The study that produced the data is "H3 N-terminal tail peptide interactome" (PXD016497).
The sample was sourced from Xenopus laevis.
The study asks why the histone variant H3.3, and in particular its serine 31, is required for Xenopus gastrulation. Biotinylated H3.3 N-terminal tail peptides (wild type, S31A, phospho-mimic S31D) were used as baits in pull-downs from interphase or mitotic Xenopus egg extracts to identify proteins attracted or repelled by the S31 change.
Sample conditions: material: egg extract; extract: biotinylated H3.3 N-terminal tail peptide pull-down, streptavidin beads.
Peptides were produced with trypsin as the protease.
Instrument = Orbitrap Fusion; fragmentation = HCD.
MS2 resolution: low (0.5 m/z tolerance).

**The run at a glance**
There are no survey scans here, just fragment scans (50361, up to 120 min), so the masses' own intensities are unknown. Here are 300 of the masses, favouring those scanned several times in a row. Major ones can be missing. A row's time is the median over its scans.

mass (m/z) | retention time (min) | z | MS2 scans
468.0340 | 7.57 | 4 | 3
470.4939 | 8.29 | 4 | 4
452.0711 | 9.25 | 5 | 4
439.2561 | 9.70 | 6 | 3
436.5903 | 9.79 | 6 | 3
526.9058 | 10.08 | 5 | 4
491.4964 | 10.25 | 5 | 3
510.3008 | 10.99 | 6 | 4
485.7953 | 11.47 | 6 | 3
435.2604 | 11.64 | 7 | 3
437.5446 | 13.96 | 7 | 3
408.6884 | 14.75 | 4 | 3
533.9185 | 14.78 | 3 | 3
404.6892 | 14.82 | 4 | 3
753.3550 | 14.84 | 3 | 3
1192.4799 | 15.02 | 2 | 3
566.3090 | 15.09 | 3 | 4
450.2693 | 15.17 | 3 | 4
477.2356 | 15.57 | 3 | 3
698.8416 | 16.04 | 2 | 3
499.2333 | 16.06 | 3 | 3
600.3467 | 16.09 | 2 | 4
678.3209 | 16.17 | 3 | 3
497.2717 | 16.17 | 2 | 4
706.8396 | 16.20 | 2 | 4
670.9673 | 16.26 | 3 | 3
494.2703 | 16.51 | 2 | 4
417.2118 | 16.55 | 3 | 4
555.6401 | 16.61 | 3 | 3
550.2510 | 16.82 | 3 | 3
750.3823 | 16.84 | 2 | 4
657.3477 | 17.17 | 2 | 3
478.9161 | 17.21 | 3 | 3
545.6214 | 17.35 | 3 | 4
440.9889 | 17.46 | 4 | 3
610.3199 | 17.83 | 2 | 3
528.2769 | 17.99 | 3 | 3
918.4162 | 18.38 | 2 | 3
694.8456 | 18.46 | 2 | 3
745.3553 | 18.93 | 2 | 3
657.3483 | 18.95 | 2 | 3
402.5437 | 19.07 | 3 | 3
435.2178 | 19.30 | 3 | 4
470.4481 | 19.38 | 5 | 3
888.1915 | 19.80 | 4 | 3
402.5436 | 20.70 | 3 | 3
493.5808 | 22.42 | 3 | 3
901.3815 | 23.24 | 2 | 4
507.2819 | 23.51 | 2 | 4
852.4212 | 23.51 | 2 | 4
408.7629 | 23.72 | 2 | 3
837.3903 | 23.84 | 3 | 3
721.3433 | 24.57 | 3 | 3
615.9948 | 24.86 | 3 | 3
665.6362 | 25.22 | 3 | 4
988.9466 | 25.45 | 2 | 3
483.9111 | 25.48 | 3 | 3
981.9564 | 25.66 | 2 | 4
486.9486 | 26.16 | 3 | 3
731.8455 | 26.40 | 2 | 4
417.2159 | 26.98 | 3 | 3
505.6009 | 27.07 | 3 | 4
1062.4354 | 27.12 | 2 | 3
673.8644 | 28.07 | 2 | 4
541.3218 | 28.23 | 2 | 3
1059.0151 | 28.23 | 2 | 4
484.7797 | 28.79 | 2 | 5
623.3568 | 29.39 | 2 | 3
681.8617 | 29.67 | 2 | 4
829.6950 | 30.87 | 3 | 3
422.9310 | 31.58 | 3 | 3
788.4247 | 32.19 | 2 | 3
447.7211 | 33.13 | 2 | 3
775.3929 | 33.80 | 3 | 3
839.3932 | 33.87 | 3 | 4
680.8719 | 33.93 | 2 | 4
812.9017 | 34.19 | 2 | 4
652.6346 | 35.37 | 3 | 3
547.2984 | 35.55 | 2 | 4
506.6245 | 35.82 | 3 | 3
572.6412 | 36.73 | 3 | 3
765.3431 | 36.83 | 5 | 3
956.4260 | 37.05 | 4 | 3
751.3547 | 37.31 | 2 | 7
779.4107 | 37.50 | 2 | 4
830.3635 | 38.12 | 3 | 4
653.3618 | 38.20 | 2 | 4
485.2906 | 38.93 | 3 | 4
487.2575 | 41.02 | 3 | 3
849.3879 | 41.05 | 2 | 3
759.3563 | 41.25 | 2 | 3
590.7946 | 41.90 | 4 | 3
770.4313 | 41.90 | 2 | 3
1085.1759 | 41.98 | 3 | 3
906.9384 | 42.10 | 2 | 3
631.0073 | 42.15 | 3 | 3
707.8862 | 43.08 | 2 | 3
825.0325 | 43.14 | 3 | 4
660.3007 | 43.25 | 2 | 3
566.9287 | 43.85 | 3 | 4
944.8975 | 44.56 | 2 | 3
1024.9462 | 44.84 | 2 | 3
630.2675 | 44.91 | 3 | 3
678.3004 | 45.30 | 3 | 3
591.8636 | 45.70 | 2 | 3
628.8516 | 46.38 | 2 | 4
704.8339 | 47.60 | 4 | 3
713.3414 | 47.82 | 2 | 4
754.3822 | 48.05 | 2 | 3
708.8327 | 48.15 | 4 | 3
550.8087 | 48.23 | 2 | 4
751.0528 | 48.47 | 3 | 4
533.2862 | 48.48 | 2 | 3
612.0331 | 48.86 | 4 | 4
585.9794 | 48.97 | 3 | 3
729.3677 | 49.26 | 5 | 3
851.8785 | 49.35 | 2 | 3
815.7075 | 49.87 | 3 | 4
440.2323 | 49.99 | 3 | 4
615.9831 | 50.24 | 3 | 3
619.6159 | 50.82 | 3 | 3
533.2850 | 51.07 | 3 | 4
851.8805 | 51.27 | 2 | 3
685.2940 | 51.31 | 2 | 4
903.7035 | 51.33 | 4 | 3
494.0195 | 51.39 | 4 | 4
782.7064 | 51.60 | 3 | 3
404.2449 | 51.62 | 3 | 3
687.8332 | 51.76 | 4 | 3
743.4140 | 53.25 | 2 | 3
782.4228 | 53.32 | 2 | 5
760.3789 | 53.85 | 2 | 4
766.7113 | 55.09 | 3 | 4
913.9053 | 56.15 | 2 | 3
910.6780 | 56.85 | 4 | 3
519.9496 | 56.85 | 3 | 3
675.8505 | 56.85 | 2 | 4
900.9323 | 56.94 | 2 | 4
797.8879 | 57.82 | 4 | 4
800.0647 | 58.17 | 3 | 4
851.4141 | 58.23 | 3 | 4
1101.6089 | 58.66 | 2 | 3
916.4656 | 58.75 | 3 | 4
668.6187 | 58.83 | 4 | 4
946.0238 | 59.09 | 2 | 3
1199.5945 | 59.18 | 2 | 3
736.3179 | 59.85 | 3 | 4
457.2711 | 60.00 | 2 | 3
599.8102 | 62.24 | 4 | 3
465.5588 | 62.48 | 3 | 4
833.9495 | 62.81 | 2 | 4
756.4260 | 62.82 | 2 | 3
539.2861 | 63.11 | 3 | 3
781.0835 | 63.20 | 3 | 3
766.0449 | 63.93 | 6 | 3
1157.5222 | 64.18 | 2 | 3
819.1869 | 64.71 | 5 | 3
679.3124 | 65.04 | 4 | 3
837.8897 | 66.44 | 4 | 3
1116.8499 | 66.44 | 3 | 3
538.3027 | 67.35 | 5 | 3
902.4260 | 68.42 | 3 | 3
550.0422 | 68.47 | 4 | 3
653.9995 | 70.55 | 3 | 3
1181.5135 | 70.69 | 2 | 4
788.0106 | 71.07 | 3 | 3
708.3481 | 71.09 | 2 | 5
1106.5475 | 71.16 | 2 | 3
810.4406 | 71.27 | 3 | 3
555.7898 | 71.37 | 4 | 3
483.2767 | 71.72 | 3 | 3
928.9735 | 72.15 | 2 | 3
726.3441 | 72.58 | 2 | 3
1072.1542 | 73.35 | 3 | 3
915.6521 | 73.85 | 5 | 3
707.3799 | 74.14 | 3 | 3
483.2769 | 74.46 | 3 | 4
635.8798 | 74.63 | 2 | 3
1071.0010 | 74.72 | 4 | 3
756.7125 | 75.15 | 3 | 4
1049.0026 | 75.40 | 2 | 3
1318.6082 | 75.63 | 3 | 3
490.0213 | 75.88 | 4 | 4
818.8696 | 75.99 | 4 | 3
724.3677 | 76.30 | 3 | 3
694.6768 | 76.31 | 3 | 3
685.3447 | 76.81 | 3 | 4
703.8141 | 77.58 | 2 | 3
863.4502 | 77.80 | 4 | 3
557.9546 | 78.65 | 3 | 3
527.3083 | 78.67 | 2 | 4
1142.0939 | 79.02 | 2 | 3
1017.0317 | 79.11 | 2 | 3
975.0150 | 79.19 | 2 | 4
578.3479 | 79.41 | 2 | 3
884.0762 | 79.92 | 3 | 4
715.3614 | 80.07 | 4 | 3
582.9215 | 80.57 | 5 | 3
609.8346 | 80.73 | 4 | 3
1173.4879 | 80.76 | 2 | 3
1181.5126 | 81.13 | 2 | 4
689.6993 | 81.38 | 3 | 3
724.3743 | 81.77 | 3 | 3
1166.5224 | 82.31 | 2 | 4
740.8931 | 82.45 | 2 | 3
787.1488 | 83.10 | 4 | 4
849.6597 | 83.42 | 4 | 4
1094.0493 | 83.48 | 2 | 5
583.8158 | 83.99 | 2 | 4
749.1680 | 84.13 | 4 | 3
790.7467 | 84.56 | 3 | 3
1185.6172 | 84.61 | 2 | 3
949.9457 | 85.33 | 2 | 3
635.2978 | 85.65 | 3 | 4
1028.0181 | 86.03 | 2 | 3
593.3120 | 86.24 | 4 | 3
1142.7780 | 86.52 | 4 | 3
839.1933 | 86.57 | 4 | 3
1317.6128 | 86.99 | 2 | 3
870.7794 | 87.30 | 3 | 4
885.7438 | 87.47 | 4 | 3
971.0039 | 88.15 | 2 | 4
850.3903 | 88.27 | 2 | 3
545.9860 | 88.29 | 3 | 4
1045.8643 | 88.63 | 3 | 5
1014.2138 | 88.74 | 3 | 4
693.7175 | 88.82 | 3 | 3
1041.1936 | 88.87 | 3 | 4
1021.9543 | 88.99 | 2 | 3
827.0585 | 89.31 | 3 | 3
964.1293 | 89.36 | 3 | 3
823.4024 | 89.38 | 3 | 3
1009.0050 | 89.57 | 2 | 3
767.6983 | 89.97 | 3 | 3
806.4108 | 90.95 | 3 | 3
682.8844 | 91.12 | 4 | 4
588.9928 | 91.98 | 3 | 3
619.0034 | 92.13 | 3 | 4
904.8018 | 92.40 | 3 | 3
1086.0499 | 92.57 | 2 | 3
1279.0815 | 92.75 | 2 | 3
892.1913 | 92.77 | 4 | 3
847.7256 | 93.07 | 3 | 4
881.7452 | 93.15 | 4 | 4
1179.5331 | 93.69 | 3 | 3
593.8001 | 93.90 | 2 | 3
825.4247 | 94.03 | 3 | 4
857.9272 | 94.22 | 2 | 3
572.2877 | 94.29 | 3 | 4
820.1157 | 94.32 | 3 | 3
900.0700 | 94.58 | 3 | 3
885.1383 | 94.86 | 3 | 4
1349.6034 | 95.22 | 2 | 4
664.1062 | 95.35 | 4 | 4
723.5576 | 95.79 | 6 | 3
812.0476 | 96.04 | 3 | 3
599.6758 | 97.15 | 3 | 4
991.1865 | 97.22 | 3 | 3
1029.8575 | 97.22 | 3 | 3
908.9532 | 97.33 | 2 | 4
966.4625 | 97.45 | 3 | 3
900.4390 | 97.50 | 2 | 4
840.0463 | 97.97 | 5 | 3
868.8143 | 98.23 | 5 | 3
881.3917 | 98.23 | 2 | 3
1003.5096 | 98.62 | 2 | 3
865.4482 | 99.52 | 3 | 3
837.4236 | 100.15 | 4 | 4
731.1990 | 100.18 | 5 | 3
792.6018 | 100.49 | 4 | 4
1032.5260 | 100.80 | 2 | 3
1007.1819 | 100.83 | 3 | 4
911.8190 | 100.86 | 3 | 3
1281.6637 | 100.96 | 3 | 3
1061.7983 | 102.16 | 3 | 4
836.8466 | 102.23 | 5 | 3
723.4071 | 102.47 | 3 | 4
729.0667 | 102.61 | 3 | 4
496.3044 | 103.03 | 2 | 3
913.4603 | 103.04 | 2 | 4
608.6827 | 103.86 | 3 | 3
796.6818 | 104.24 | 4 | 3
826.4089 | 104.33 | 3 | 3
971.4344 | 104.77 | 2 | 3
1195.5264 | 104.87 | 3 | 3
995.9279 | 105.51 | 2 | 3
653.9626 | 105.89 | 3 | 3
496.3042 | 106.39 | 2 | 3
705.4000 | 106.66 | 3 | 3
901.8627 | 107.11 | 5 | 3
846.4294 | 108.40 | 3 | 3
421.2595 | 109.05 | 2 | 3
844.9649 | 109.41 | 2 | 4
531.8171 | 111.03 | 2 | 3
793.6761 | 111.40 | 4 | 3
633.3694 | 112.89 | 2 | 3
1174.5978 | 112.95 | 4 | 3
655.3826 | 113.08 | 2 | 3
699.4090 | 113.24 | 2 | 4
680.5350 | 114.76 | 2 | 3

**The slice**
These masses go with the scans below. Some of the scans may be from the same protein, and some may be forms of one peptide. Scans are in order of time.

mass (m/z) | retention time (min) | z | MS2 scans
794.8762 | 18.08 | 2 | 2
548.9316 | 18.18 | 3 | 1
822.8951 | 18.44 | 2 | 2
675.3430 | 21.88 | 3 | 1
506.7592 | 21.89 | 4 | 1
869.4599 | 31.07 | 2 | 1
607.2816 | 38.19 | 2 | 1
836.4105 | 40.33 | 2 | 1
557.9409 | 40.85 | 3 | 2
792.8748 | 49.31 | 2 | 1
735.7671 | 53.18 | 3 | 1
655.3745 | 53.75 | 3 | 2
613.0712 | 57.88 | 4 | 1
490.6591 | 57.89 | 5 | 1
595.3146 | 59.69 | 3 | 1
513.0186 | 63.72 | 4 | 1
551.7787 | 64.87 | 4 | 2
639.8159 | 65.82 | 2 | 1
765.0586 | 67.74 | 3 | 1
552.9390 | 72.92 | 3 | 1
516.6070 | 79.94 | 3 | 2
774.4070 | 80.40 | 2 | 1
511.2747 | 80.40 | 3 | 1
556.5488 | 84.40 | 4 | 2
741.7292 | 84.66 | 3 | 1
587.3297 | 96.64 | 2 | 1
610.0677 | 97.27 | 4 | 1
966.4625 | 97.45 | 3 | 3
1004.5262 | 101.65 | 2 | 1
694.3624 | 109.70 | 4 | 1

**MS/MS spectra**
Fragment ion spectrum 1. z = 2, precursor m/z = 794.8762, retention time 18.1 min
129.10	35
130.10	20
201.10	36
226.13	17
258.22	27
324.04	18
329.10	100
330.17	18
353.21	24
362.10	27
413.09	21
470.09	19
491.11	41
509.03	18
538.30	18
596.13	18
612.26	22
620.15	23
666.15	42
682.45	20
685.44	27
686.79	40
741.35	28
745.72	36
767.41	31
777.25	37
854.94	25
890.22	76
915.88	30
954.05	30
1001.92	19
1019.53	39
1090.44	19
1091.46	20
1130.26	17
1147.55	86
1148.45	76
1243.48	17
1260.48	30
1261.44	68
Labelled peaks: b3 (329.10); y11 (1147.55); y11 13C (1148.45); y8 (890.22); y4 (491.11); y9 (1019.53); b2 (201.10); y1-H2O (129.10); y12 (1260.48); y3 (362.10); y5 (620.15); y10 (1090.44); y12-NH3 (1243.48)
Best match: AEQLGAEGNVEESQK, probability 99%

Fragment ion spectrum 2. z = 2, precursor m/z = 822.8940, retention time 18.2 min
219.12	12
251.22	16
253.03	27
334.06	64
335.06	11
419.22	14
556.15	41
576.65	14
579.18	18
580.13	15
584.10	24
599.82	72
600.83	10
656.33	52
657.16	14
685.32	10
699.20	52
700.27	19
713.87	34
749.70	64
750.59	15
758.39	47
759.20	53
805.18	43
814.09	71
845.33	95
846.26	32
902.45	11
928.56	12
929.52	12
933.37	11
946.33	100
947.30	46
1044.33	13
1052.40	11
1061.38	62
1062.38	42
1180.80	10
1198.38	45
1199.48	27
Labelled peaks: y8 (946.33); y7 (845.33); y10++ (599.82); precursor-H2O++ (814.09); b3 (334.06); y13++ or b13++ (749.70); y9 (1061.38); b6 (699.20); y11++ (656.33); y8 13C (947.30); y10 (1198.38); y9 13C (1062.38); a5 or b10++ (556.15); y12++ (713.87); y7 13C (846.26); y10 13C (1199.48); b5 (584.10); b6 13C (700.27); a4 (419.22); y9-NH3 (1044.33); b2 (219.12); b12++ (685.32)
Best match: FADLHDTPGRMQEK, probability 99%

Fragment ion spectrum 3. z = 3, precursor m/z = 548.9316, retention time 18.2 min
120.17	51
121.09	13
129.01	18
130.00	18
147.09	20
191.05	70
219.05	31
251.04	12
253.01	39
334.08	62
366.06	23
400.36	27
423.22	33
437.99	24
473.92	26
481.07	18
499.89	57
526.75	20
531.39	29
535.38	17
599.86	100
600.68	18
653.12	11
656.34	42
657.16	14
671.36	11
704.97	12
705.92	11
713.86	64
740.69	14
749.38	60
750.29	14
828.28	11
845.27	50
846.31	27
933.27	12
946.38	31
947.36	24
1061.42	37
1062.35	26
Same neutral mass as scan 2, in a different charge state and at about the same time. Recurring here: scan 2's b2, b3, y7, y8, y9, y10++, y11++ and y12++.
Labelled peaks: y10++ (599.86); a2 (191.05); y12++ (713.86); b3 (334.08); y13++ (749.38); y13+++ (499.89); immonium F (120.17); y7 (845.27); y11++ (656.34); y9 (1061.42); y7++ (423.22); y8 (946.38); b2 (219.05); y9++ (531.39); y7 13C (846.31); y10+++ or b7++ (400.36); y8++ (473.92); y9 13C (1062.35); y8 13C (947.36); y11+++ (437.99); y1 (147.09); y1-H2O (129.01); y4 (535.38); y12-H2O++ (704.97)
Best match: FADLHDTPGRMQEK, probability 99%

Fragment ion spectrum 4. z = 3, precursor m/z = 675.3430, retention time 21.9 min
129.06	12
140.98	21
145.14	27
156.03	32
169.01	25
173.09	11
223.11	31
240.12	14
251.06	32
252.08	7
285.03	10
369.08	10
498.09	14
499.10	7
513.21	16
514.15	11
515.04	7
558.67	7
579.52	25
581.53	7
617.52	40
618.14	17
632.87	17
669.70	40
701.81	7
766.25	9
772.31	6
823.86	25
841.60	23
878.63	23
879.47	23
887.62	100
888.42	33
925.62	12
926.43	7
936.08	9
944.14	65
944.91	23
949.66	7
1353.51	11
Labelled peaks: y15++ (887.62); y16++ (944.14); precursor-H2O+++ (669.70); b2 (251.06); a2 (223.11); y10++ (579.52); y15-H2O++ (878.63); b11-H2O++ or b11-NH3++ (618.14); y1-H2O (129.06); y13++ (766.25); y12++ (701.81); y6 (772.31)
Best match: HLNEEDEARSAIRENIK, probability 90%

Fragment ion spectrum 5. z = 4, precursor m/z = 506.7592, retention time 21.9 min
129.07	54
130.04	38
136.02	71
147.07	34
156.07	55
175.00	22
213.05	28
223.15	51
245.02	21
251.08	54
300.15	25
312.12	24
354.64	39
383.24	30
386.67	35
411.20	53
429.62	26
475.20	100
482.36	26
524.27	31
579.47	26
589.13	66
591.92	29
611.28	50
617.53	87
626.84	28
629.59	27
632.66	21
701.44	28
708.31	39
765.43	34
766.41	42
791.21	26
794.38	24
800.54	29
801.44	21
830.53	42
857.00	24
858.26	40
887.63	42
The same neutral mass as scan 4, in a different charge state and at about the same time. Shared peaks include that scan's b2, y10++, y12++ and y15++.
Labelled peaks: b15+++ (589.13); y1-H2O (129.07); b2 (251.08); a2 (223.15); y14++ (830.53); y15++ (887.63); y10+++ or y6++ (386.67); y1 (147.07); b11++ or b16+++ (626.84); y12++ (701.44); y10++ (579.47); y11+++ (429.62); b5++ (312.12)
Best match: HLNEEDEARSAIRENIK, probability 99%

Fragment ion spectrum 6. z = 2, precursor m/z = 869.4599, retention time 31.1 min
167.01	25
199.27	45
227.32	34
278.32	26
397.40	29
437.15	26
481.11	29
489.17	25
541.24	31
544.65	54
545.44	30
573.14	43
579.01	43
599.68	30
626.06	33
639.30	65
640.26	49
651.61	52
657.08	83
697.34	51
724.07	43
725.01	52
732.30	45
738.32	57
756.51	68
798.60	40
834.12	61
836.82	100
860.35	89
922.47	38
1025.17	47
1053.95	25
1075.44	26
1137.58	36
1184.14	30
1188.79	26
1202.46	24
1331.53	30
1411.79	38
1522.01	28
Labelled peaks: precursor-H2O++ (860.35); y14++ (756.51); y6 (738.32); b7-H2O (697.34); a2 (199.27); y8 (922.47); y10 (1137.58); b2 (227.32); b4-H2O (397.40)
Best match: LLTSGENTALSQYKGR, probability 90%

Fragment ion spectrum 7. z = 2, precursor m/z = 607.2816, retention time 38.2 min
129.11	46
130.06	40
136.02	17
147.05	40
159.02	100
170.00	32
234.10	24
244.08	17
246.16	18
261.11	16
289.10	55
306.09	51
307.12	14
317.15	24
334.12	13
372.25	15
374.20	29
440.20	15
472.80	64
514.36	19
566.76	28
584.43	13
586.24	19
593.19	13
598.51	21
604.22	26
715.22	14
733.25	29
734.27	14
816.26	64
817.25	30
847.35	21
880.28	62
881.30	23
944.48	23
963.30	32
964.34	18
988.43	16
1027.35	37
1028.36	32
Labelled peaks: y8 (880.28); a2 (306.09); y1 (147.05); y9 (1027.35); y4 (374.20); y7 (733.25); y6 (604.22); y3 (317.15); y8 13C (881.30); precursor-H2O++ (598.51); y6-H2O (586.24); y9++ (514.36); y2 (246.16); y7-H2O (715.22); y7 13C (734.27); b2 (334.12)
Best match: WFM[Oxidation]ETEGAVK, probability 99%

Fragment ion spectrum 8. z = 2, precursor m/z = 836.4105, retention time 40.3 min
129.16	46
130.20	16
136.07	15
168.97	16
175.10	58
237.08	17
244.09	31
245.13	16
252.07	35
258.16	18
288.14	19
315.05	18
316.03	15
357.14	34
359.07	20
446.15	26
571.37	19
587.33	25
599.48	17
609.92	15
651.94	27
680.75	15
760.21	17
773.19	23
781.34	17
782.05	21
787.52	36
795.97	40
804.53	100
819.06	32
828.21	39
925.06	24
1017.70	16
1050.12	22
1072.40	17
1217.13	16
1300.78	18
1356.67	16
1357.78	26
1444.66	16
Labelled peaks: y1 (175.10); precursor-NH3++ (828.21); y7 (787.52); b2 (252.07); y4 (446.15); y3 (359.07)
Best match: HNGNISM[Oxidation]DEVISIAR, probability 90%

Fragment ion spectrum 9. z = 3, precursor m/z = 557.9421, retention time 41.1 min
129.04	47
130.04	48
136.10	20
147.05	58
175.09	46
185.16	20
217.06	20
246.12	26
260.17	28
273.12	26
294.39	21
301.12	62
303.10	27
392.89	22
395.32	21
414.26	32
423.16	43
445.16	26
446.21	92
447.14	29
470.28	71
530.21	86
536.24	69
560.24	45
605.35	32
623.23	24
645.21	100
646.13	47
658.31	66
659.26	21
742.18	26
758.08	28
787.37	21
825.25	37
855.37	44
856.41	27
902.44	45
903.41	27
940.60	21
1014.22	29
The same neutral mass as scan 8, in a different charge state. The peaks in common include that scan's y1, y4 and y7.
Labelled peaks: y4 (446.21); b5 (536.24); y6 (658.31); y1 (175.09); y8 (902.44); b4 (423.16); b9 (1014.22); y4 13C (447.14); y8 13C (903.41); y2 (246.12); b6 (623.23); y7 (787.37); y6 13C (659.26)
Best match: HNGNISM[Oxidation]DEVISIAR, probability 99%

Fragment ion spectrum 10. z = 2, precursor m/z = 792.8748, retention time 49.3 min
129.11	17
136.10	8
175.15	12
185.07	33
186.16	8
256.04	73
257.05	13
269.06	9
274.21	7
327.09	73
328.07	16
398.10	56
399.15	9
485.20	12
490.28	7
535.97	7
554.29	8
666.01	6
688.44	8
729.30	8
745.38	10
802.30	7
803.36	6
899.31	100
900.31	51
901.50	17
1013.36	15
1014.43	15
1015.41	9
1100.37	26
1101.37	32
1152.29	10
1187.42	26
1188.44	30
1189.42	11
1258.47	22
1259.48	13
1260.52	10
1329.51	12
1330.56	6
Labelled peaks: y9 (899.31); b3 (256.04); b4 (327.09); b5 (398.10); y9 13C (900.31); b2 (185.07); y12 (1187.42); y11 (1100.37); y13 (1258.47); y10 (1013.36); y13 13C (1259.48); y1 (175.15); y14 (1329.51); b6 (485.20); y7 (745.38); b5 13C (399.15); b7-H2O (554.29); y6 (688.44); y8 (802.30); y2 (274.21); y14 13C (1330.56)
Best match: [Acetyl]-AAAAASSNPGGGPEMVR, probability 99%

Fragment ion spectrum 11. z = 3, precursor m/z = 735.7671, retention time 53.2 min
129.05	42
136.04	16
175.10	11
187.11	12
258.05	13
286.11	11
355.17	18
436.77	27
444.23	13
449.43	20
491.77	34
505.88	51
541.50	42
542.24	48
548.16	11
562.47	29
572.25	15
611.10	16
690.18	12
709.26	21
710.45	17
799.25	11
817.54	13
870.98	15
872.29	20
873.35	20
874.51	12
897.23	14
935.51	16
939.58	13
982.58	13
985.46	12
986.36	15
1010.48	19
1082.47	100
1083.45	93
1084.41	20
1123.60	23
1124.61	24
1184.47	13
Labelled peaks: y9 (1082.47); b8++ (505.88); y9++ (542.24); b9++ (562.47); b9 (1123.60); y6 (709.26); y7 (872.29); b7++ (449.43); b8 (1010.48); b3 (355.17); immonium Y (136.04); b10++ (611.10); y5 (572.25); y4 (444.23); y16++ (982.58); b13++ (817.54); y8 (985.46); y1 (175.10)
Best match: LKLREEQLLPIYHQVAVR, probability 99%

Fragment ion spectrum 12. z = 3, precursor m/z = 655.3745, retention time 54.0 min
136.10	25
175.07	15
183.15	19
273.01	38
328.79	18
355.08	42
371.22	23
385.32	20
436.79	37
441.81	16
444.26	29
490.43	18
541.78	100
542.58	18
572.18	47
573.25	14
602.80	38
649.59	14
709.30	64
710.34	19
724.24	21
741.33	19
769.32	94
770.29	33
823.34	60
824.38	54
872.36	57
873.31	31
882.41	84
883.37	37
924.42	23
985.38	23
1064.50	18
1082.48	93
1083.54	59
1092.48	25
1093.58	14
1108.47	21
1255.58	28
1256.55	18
Against scan 11, the neutral mass is about 241.18 Da lighter. The peaks in common include that scan's y1, y4, y5, y6, y7, y8, y9 and y9++. Moved by the same mass, divided by the ion's charge: that scan's b7++ to 328.79 (b5++ here), b8 to 769.32 (b6 here), b8++ to 385.32 (b6++ here), b9 to 882.41 (b7 here), b9++ to 441.81 (b7++ here).
Labelled peaks: y9++ (541.78); b6 (769.32); y9 (1082.48); b7 (882.41); y6 (709.30); y9 13C (1083.54); y7 (872.36); y5 (572.18); y6++ (355.08); b7 13C (883.37); y7++ or y11+++ (436.79); b6 13C (770.29); y7 13C (873.31); y4 (444.26); b10 (1255.58); b9 (1092.48); y8 (985.38); a3 (371.22); b6++ (385.32); y6 13C (710.34); a6 (741.33); b10 13C (1256.55); b5++ (328.79); b8++ (490.43); b7++ (441.81); y1 (175.07); b9 13C (1093.58); precursor-H2O+++ (649.59); y5 13C (573.25)
Best match: LREEQLLPIYHQVAVR, probability 99%

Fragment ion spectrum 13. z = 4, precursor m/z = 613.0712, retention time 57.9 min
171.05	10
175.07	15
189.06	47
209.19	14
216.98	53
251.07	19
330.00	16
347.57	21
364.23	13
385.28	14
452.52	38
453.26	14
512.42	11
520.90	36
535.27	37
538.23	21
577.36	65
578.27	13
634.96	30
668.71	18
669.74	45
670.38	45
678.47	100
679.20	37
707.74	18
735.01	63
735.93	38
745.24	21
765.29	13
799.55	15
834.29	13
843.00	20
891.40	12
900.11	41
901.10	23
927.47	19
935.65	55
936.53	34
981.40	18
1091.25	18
Labelled peaks: y11++ (678.47); y9++ (577.36); y12++ (735.01); y16++ (935.65); b2 (216.98); a2 (189.06); y15++ (900.11); y7++ or y11+++ (452.52); y8++ (520.90); y10++ (634.96); y19+++ (745.24); y14++ (843.00); y18+++ (707.74); b9 (981.40); b3 (330.00); y1 (175.07); y13++ (799.55); b7 (765.29)
Best match: SEILHANSELSDIHIQSMLRR, probability 99%

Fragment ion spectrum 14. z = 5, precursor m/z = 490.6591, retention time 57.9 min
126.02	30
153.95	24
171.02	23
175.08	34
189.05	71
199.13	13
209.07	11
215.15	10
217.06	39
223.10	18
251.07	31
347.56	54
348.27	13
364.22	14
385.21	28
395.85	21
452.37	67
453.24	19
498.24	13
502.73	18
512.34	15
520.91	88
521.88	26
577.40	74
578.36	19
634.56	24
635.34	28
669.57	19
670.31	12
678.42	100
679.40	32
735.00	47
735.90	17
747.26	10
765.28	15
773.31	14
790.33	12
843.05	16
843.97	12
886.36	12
Same neutral mass as scan 13, in a different charge state and at about the same time. Recurring here: scan 13's b2, y1, y8++, y9++, y10++, y11++, y12++ and y14++.
Labelled peaks: y11++ (678.42); y8++ (520.91); y9++ (577.40); a2 (189.05); y7++ (452.37); y12++ (735.00); b2 (217.06); y1 (175.08); y10++ (635.34); y6++ (395.85); b18+++ or y11-H2O++ (669.57); y14++ (843.05); b2-H2O (199.13); y6 (790.33)
Best match: SEILHANSELSDIHIQSMLRR, probability 99%

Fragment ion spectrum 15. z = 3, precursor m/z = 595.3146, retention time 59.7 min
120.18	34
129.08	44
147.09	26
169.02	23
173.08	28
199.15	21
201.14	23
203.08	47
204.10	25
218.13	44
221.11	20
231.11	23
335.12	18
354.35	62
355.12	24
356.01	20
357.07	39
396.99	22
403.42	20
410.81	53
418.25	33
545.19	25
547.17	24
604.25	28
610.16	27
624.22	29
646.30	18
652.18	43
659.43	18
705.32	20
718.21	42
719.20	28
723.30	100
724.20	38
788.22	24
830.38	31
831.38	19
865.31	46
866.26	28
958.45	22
Labelled peaks: b8 (723.30); b9++ (410.81); y8 (865.31); y2 (218.13); y1-H2O (129.08); y7 (718.21); b8 13C (724.20); immonium F (120.18); y4 (418.25); y6 (604.25); y8 13C (866.26); b7 (610.16); y1 (147.09); y2-NH3 (201.14); b8-H2O (705.32)
Best match: GGSTHLGLPVFNSVAEAK, probability 99%

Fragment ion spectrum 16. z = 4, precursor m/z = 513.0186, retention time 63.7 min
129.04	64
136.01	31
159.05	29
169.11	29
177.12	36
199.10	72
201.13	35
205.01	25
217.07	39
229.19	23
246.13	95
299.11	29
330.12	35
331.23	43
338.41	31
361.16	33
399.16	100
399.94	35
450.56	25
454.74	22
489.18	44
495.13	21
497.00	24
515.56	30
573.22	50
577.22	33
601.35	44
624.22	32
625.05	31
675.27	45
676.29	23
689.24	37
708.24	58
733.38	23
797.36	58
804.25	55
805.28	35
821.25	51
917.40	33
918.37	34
Labelled peaks: y2 (246.13); y6 (804.25); y9++ (573.22); y5 (675.27); y4 (489.18); b6 (689.24); y6 13C (805.28); y3 (361.16); y7 (917.40); y10++ (624.22); y8++ (515.56); immonium W (159.05); y5 13C (676.29)
Best match: M[Oxidation]QEKGVITDILEWKDAR picked at isotope +1, probability 99%

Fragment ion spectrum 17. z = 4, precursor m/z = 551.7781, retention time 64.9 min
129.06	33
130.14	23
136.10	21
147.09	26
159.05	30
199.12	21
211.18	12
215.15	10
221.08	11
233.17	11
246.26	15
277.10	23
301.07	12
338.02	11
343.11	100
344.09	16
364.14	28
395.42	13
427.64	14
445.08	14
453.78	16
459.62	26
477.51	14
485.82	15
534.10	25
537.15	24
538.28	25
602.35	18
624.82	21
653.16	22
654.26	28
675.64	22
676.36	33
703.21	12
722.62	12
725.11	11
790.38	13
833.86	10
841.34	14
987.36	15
Labelled peaks: a2 (159.05); y4 or b5 (538.28); y9++ (537.15); b6 or y5 (653.16); y6 (790.38); y12++ (703.21); y14++ or b15++ (833.86)
Best match: SVDVHDFTVMSPVHDIHIR, probability 90%

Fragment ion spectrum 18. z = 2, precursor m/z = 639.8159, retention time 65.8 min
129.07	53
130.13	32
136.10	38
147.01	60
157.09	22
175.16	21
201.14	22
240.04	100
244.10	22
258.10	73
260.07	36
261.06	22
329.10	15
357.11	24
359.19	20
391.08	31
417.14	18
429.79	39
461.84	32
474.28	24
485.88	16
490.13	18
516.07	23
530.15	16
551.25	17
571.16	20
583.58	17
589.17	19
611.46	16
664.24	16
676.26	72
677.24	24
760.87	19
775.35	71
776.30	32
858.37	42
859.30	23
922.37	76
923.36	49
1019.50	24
Labelled peaks: b3-H2O (240.04); y8 (922.37); b3 (258.10); y6 (676.26); y7 (775.35); y1 (147.01); y1-H2O (129.07); y8 13C (923.36); y2 (260.07); y7 13C (776.30); y8++ (461.84); b10 (1019.50); b4 (357.11); y6 13C (677.24); y4 (474.28); b2 (201.14); y3 (359.19); y5-H2O (571.16); y5 (589.17); y11++ (583.58); a4 (329.10)
Best match: [Acetyl]-ASGVM[Oxidation]VSDDVIK, probability 99%

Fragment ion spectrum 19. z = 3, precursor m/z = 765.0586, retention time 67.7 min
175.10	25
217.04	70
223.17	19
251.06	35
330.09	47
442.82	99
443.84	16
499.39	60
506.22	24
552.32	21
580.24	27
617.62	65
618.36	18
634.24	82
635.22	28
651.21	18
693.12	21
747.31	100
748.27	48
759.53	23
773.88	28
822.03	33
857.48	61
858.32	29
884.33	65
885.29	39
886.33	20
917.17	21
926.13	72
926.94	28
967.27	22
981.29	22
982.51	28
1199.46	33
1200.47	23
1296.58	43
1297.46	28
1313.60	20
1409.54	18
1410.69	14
Compared with scan 13, this peptide measures about 156.10 Da lighter. Recurring here: scan 13's b2, b3, b9 and y1. Shifted by that mass, divided by the ion's charge: scan 13's y8++ to 442.82 (y7++ here), y9++ to 499.39 (y8++ here), y15++ to 822.03 (y14++ here), y16++ to 857.48 (y15++ here), y19+++ to 693.12 (y18+++ here).
Labelled peaks: y6 (747.31); y7++ (442.82); y5 (634.24); y16++ (926.13); b2 (217.04); y16+++ (617.62); y7 (884.33); y15++ (857.48); y8++ (499.39); y6 13C (748.27); b3 (330.09); b12 (1296.58); y7 13C (885.29); y14++ (822.03); y10 (1199.46); y5 13C (635.22); b12 13C (1297.46); b14++ (773.88); y17++ (982.51); b5 (580.24); y1 (175.10); y4 (506.22); y10 13C (1200.47); b9 (981.29); y18+++ (693.12); a5 (552.32); b6 (651.21); b13 (1409.54); b13 13C (1410.69)
Best match: SEILHANSELSDIHIQSMLR, probability 99%

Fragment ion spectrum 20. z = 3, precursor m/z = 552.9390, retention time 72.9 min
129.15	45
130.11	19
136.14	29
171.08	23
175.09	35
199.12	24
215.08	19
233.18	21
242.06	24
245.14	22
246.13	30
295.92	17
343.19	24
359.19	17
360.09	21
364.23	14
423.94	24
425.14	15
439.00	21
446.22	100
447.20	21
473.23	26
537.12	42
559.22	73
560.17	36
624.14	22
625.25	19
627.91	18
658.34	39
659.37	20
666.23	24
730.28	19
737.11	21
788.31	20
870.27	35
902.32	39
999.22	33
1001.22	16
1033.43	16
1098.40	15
Relative to scan 9, the neutral mass is about 15.01 Da lighter. The peaks in common include scan 9's y1, y2, y4, y6 and y8. Shifted by that mass: scan 9's b9 to 999.22.
Labelled peaks: y4 (446.22); y5 (559.22); b5 (537.12); y8 (902.32); y6 (658.34); y5 13C (560.17); b8 (870.27); y1 (175.09); b9 (999.22); y2 (246.13); b4 (423.94); b6 (624.14); y4 13C (447.20); y6 13C (659.37); y3 (359.19); y9 (1033.43); b10 (1098.40)
Best match: HN[Deamidated]GNISMDEVISIAR, probability 90% / HNGN[Deamidated]ISMDEVISIAR, probability 10%

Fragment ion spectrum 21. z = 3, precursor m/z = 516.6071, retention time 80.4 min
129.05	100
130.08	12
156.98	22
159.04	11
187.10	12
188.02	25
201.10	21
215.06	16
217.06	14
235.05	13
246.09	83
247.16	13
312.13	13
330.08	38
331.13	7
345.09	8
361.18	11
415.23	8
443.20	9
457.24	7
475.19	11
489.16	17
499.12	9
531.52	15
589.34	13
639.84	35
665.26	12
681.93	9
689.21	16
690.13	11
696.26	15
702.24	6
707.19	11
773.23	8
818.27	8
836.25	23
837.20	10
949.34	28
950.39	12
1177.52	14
Labelled peaks: a2 (129.05); y2 (246.09); y10++ (639.84); y7 (949.34); y6 (836.25); b2 (156.98); y4 (489.16); y5-H2O (689.21); y11++ (696.26); y8++ (531.52); y9 (1177.52); y9++ (589.34); y7 13C (950.39); y7++ (475.19); y3 (361.18); y5 (707.19); y6 13C (837.20); y6-H2O (818.27)
Best match: GVITDILEW[Dioxidation]KDAR, probability 90%

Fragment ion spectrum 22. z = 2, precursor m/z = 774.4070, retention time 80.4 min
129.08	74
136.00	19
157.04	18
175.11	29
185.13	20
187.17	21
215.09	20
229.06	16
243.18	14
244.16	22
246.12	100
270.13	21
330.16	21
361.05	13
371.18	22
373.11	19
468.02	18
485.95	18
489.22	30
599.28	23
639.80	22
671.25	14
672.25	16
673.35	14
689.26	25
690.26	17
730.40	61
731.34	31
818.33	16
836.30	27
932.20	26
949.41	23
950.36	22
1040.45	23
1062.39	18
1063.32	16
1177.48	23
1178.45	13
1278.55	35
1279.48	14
Same neutral mass as scan 21, in a different charge state and at about the same time. Recurring here: scan 21's b2, y2, y3, y4, y6, y7, y9 and y10++.
Labelled peaks: y2 (246.12); a2 (129.08); y10 (1278.55); y4 (489.22); y1 (175.11); y6 (836.30); y5-H2O (689.26); y7 (949.41); y9 (1177.48); b6 (599.28); y10++ (639.80); b4 (371.18); b3 (270.13); b2 (157.04); y8 (1062.39); y2-NH3 (229.06); y6-H2O (818.33); y10 13C (1279.48); y3 (361.05); y9 13C (1178.45)
Best match: GVITDILEW[Dioxidation]KDAR, probability 90%

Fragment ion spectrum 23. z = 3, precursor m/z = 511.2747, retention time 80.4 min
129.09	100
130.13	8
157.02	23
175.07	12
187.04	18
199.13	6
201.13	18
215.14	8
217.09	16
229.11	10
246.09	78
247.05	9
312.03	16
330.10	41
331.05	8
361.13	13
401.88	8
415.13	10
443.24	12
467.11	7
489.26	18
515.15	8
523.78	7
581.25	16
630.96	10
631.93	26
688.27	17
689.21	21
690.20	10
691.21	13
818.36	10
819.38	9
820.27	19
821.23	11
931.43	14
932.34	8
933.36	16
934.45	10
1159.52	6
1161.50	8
Compared with scan 22, the neutral mass is about 16.00 Da lighter. Shared peaks include that scan's b2, y1, y2, y3 and y4. Shifted by that mass, divided by the ion's charge: that scan's y6 to 820.27, y7 to 933.36, y9 to 1161.50, y10++ to 631.93.
Labelled peaks: a2 (129.09); y2 (246.09); y10++ (631.93); b2 (157.02); y6 (820.27); y4 (489.26); y11++ (688.27); y7+++ (312.03); y7 (933.36); y9++ or b6-H2O (581.25); y5 (691.21); y3 (361.13); y1 (175.07); y6 13C (821.23); y2-NH3 (229.11); y7 13C (934.45); y9 (1161.50); y6-H2O++ (401.88); y7++ (467.11); y8++ (523.78)
Best match: GVITDILEW[Oxidation]KDAR, probability 90%

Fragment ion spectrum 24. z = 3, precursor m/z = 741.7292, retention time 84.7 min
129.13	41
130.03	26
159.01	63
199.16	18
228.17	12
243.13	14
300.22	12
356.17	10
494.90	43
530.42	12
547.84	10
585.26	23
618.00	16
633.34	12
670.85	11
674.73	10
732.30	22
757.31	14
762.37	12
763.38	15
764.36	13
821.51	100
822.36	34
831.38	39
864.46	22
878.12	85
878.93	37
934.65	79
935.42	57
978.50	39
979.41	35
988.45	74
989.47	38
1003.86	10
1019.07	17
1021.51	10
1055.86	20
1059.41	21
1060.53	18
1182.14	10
Labelled peaks: y9 (988.45); immonium W (159.01); y9++ (494.90); y1-H2O (129.13); b7 or b14++ (831.38); b8 (978.50); y9 13C (989.47); b5 (585.26); b6 (732.30); y10 (1059.41); y16+++ or b10++ (618.00); y10++ (530.42); y7 (762.37); y6 (633.34); b3-NH3 (356.17)
Best match: KEDLVFVFWAPEEASLKSK, probability 99%

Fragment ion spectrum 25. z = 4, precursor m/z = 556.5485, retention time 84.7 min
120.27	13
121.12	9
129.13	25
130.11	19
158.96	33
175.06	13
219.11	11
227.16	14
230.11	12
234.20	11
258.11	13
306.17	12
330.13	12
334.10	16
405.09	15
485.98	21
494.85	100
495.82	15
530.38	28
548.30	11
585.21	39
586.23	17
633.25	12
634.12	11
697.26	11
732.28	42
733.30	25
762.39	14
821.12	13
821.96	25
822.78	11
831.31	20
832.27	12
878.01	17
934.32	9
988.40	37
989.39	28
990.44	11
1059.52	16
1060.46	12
Same neutral mass as scan 24, at another charge and at about the same time. Recurring here: scan 24's b5, b6, y6, y7, y9, y9++, y10 and y10++.
Labelled peaks: y9++ (494.85); b6 (732.28); b5 (585.21); y9 (988.40); immonium W (158.96); y9 13C (989.39); y10++ (530.38); b6 13C (733.30); b4 or y9-H2O++ (485.98); b7 or b14++ (831.31); b5 13C (586.23); y10 (1059.52); y7 (762.39); b2 (258.11); a2 (230.11); y6 (633.25); y10 13C (1060.46); y9+++ (330.13); y12++ (697.26); y2 (234.20)
Best match: KEDLVFVFWAPEEASLKSK, probability 99%

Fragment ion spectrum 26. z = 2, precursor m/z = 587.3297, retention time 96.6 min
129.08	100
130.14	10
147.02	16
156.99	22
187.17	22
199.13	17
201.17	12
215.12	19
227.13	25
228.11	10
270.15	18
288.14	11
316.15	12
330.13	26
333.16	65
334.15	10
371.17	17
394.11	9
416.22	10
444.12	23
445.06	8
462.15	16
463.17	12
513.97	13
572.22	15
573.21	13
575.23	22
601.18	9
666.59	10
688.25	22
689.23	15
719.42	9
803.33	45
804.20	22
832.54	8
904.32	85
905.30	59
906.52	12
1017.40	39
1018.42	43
Labelled peaks: a2 (129.08); y7 (904.32); y2 (333.16); y7 13C (905.30); y6 (803.33); y8 (1017.40); y3-H2O (444.12); y4 (575.23); b2 (156.99); y6 13C (804.20); y5 (688.25); b3 (270.15); b4 (371.17); y3 (462.15); y1 (147.02); y2-NH3 (316.15); y3-H2O 13C (445.06)
Best match: GVITDILEWK, probability 50% / GVITDIIEWK, probability 50%

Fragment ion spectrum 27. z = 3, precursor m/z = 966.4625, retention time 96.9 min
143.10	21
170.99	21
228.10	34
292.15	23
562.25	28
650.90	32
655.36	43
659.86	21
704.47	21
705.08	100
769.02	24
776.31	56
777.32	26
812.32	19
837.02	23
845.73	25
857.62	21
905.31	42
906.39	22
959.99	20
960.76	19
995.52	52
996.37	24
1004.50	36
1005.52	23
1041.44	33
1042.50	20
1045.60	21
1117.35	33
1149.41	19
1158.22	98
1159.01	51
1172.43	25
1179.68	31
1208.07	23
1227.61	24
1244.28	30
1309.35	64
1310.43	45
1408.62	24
Labelled peaks: y12++ (705.08); y20++ (1158.22); y11 (1309.35); y17++ (995.52); y11 13C (1310.43); y11++ (655.36); y9 (1041.44); y5 (562.25); y10 (1172.43); y12 (1408.62); y14++ (837.02); b6++ (292.15); a2 (143.10); b2 (170.99); y16++ (959.99); y9 13C (1042.50); y7 (812.32); y20-NH3++ or y20-H2O++ (1149.41)
Best match: GLVQANPEVAMDC[Trioxidation]IVHMTQHITSAQR, probability 40%

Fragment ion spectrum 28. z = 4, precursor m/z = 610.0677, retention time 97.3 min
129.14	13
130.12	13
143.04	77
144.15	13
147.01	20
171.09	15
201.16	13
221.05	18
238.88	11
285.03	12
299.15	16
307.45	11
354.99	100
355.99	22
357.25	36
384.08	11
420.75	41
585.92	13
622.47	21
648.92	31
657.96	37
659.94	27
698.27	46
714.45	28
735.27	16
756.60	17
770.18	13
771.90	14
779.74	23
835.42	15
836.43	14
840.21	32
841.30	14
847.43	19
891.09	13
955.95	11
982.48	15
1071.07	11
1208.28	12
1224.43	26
Labelled peaks: a2 (143.04); y6 (698.27); y11++ (657.96); y3 (357.25); y12++ (714.45); y10++ (622.47); y1 (147.01); y20+++ (756.60); b2 (171.09); y8 (982.48); y7 (835.42); y13++ (771.90); y1-H2O (129.14); b8++ (384.08)
Best match: GLPFHASGQDIANFFHPIMPLK, probability 99%

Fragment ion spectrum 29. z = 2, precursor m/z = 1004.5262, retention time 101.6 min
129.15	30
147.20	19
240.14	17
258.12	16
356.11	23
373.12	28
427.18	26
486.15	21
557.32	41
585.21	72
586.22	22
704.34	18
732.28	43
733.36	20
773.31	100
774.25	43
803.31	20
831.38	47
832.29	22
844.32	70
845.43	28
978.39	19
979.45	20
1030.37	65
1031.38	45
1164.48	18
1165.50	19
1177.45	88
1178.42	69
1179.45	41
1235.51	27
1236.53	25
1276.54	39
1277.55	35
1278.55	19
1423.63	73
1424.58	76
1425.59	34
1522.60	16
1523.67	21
Against scan 25, this peptide measures about 215.13 Da lighter. Recurring here: scan 25's b2, b5 and b6. Shifted by that mass: scan 25's y9 to 773.31 (y7 here), y10 to 844.32 (y8 here).
Labelled peaks: y7 (773.31); y10 (1177.45); y12 13C (1424.58); y12 (1423.63); b5 (585.21); y8 (844.32); y10 13C (1178.42); y9 (1030.37); b7 (831.38); y9 13C (1031.38); b6 (732.28); y7 13C (774.25); y11 (1276.54); y11 13C (1277.55); y8 13C (845.43); b3 (373.12); b10 (1235.51); b10 13C (1236.53); b3-NH3 (356.11); b7 13C (832.29); b5 13C (586.22); b4 (486.15); a7 (803.31); b6 13C (733.36); b8 (978.39); y1 (147.20); a6 (704.34); b9 (1164.48); b2-H2O (240.14); b2 (258.12); y13 (1522.60)
Best match: KEDLVFVFWAPEEASLK, probability 99%

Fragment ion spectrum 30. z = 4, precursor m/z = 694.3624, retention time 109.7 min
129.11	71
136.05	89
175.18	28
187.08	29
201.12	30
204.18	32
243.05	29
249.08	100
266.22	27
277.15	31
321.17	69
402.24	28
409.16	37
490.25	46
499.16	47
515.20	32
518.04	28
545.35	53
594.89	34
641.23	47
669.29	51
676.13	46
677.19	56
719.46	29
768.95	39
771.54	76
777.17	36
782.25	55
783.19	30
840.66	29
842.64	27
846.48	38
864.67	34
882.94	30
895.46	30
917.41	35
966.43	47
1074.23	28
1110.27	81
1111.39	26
Labelled peaks: immonium Y (136.05); a1 or y1-H2O (129.11); y6 or b6 (782.25); b5 (669.29); y8 (966.43); b8++ or b13+++ (499.16); y12++ (676.13); b3 (409.16); y7 (895.46); b19+++ (719.46); y4 (518.04); a2 or y2-H2O (266.22)
Best match: RHDPYIQSIVDVASQVALYTFSHK, probability 99%

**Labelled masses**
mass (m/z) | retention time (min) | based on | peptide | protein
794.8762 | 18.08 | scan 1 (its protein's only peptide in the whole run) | AEQLGAEGNVEESQK | luc7l2.S (rests on one peptide)
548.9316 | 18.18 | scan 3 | FADLHDTPGRMQEK | acetyl-CoA carboxylase (A0A1L8HZX3)
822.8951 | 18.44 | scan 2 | FADLHDTPGRMQEK | acetyl-CoA carboxylase (A0A1L8HZX3)
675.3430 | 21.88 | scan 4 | HLNEEDEARSAIRENIK | acetyl-CoA carboxylase (A0A1L8HZX3)
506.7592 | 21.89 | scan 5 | HLNEEDEARSAIRENIK | acetyl-CoA carboxylase (A0A1L8HZX3)
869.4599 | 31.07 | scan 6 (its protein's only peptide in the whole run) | LLTSGENTALSQYKGR | gpx1.L (rests on one peptide)
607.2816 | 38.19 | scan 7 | WFM[Oxidation]ETEGAVK | acetyl-CoA carboxylase (A0A1L8HZX3)
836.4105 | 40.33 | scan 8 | HNGNISM[Oxidation]DEVISIAR | Large ribosomal subunit protein uL11 (A0A974H791)
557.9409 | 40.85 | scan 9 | HNGNISM[Oxidation]DEVISIAR | Large ribosomal subunit protein uL11 (A0A974H791)
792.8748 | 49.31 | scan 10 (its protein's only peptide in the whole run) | [Acetyl]-AAAAASSNPGGGPEMVR | mapk1.L (rests on one peptide)
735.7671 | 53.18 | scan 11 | LKLREEQLLPIYHQVAVR | acetyl-CoA carboxylase (A0A1L8HZX3)
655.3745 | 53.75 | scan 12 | LREEQLLPIYHQVAVR | acetyl-CoA carboxylase (A0A1L8HZX3)
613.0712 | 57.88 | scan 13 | SEILHANSELSDIHIQSMLRR | acetyl-CoA carboxylase (A0A1L8HZX3)
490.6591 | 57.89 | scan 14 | SEILHANSELSDIHIQSMLRR | acetyl-CoA carboxylase (A0A1L8HZX3)
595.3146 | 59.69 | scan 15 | GGSTHLGLPVFNSVAEAK | suclg1.S
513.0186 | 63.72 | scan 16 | M[Oxidation]QEKGVITDILEWKDAR picked at isotope +1 | acetyl-CoA carboxylase (A0A1L8HZX3)
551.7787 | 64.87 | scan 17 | SVDVHDFTVMSPVHDIHIR | grsf1.L
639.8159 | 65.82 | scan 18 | [Acetyl]-ASGVM[Oxidation]VSDDVIK | cfl1-a
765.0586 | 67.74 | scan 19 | SEILHANSELSDIHIQSMLR | acetyl-CoA carboxylase (A0A1L8HZX3)
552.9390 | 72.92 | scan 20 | HN[Deamidated]GNISMDEVISIAR (site uncertain) | Large ribosomal subunit protein uL11 (A0A974H791)
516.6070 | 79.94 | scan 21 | GVITDILEW[Dioxidation]KDAR | acetyl-CoA carboxylase (A0A1L8HZX3)
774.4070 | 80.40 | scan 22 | GVITDILEW[Dioxidation]KDAR | acetyl-CoA carboxylase (A0A1L8HZX3)
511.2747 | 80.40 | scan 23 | GVITDILEW[Oxidation]KDAR | acetyl-CoA carboxylase (A0A1L8HZX3)
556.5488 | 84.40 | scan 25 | KEDLVFVFWAPEEASLKSK | cfl1-a (or a close relative)
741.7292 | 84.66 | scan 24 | KEDLVFVFWAPEEASLKSK | cfl1-a (or a close relative)
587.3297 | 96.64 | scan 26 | GVITDILEWK (I or L uncertain) | acetyl-CoA carboxylase (A0A1L8HZX3)
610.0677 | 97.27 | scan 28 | GLPFHASGQDIANFFHPIMPLK | grsf1.L
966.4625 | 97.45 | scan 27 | GLVQANPEVAMDC[Trioxidation]IVHMTQHITSAQR (only a guess) | acetyl-CoA carboxylase (A0A1L8HZX3), if the peptide is right
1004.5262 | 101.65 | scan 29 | KEDLVFVFWAPEEASLK | cfl1-a (or a close relative)
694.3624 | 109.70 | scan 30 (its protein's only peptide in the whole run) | RHDPYIQSIVDVASQVALYTFSHK | 5'-(N(7)-methylguanosine 5'-triphospho)-[mRNA] hydrolase (A0A974D614) (rests on one peptide)

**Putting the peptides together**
- Scans 2, 3, 4, 5, 7, 11, 12, 13, 14, 16, 19, 21, 22, 23 and 26: 10 peptides of acetyl-CoA carboxylase (LOC108715603, A0A1L8HZX3). These scans cover residues 2247-2291, 2309-2339 and 2356-2372 of its 2426 residues. Scan 27 may belong here too.
- Scans 17 and 28: 2 peptides of G-rich sequence factor 1 isoform X1 (grsf1.L, A0A8J1LUL8). These scans cover residues 403-443 of its 496 residues.
- Scans 18, 24, 25 and 29: 3 peptides of Cofilin-1-A (cfl1-a, P45695). These scans cover residues 2-13 and 96-114 of its 168 residues. 2 of the peptides could also come from a close relative.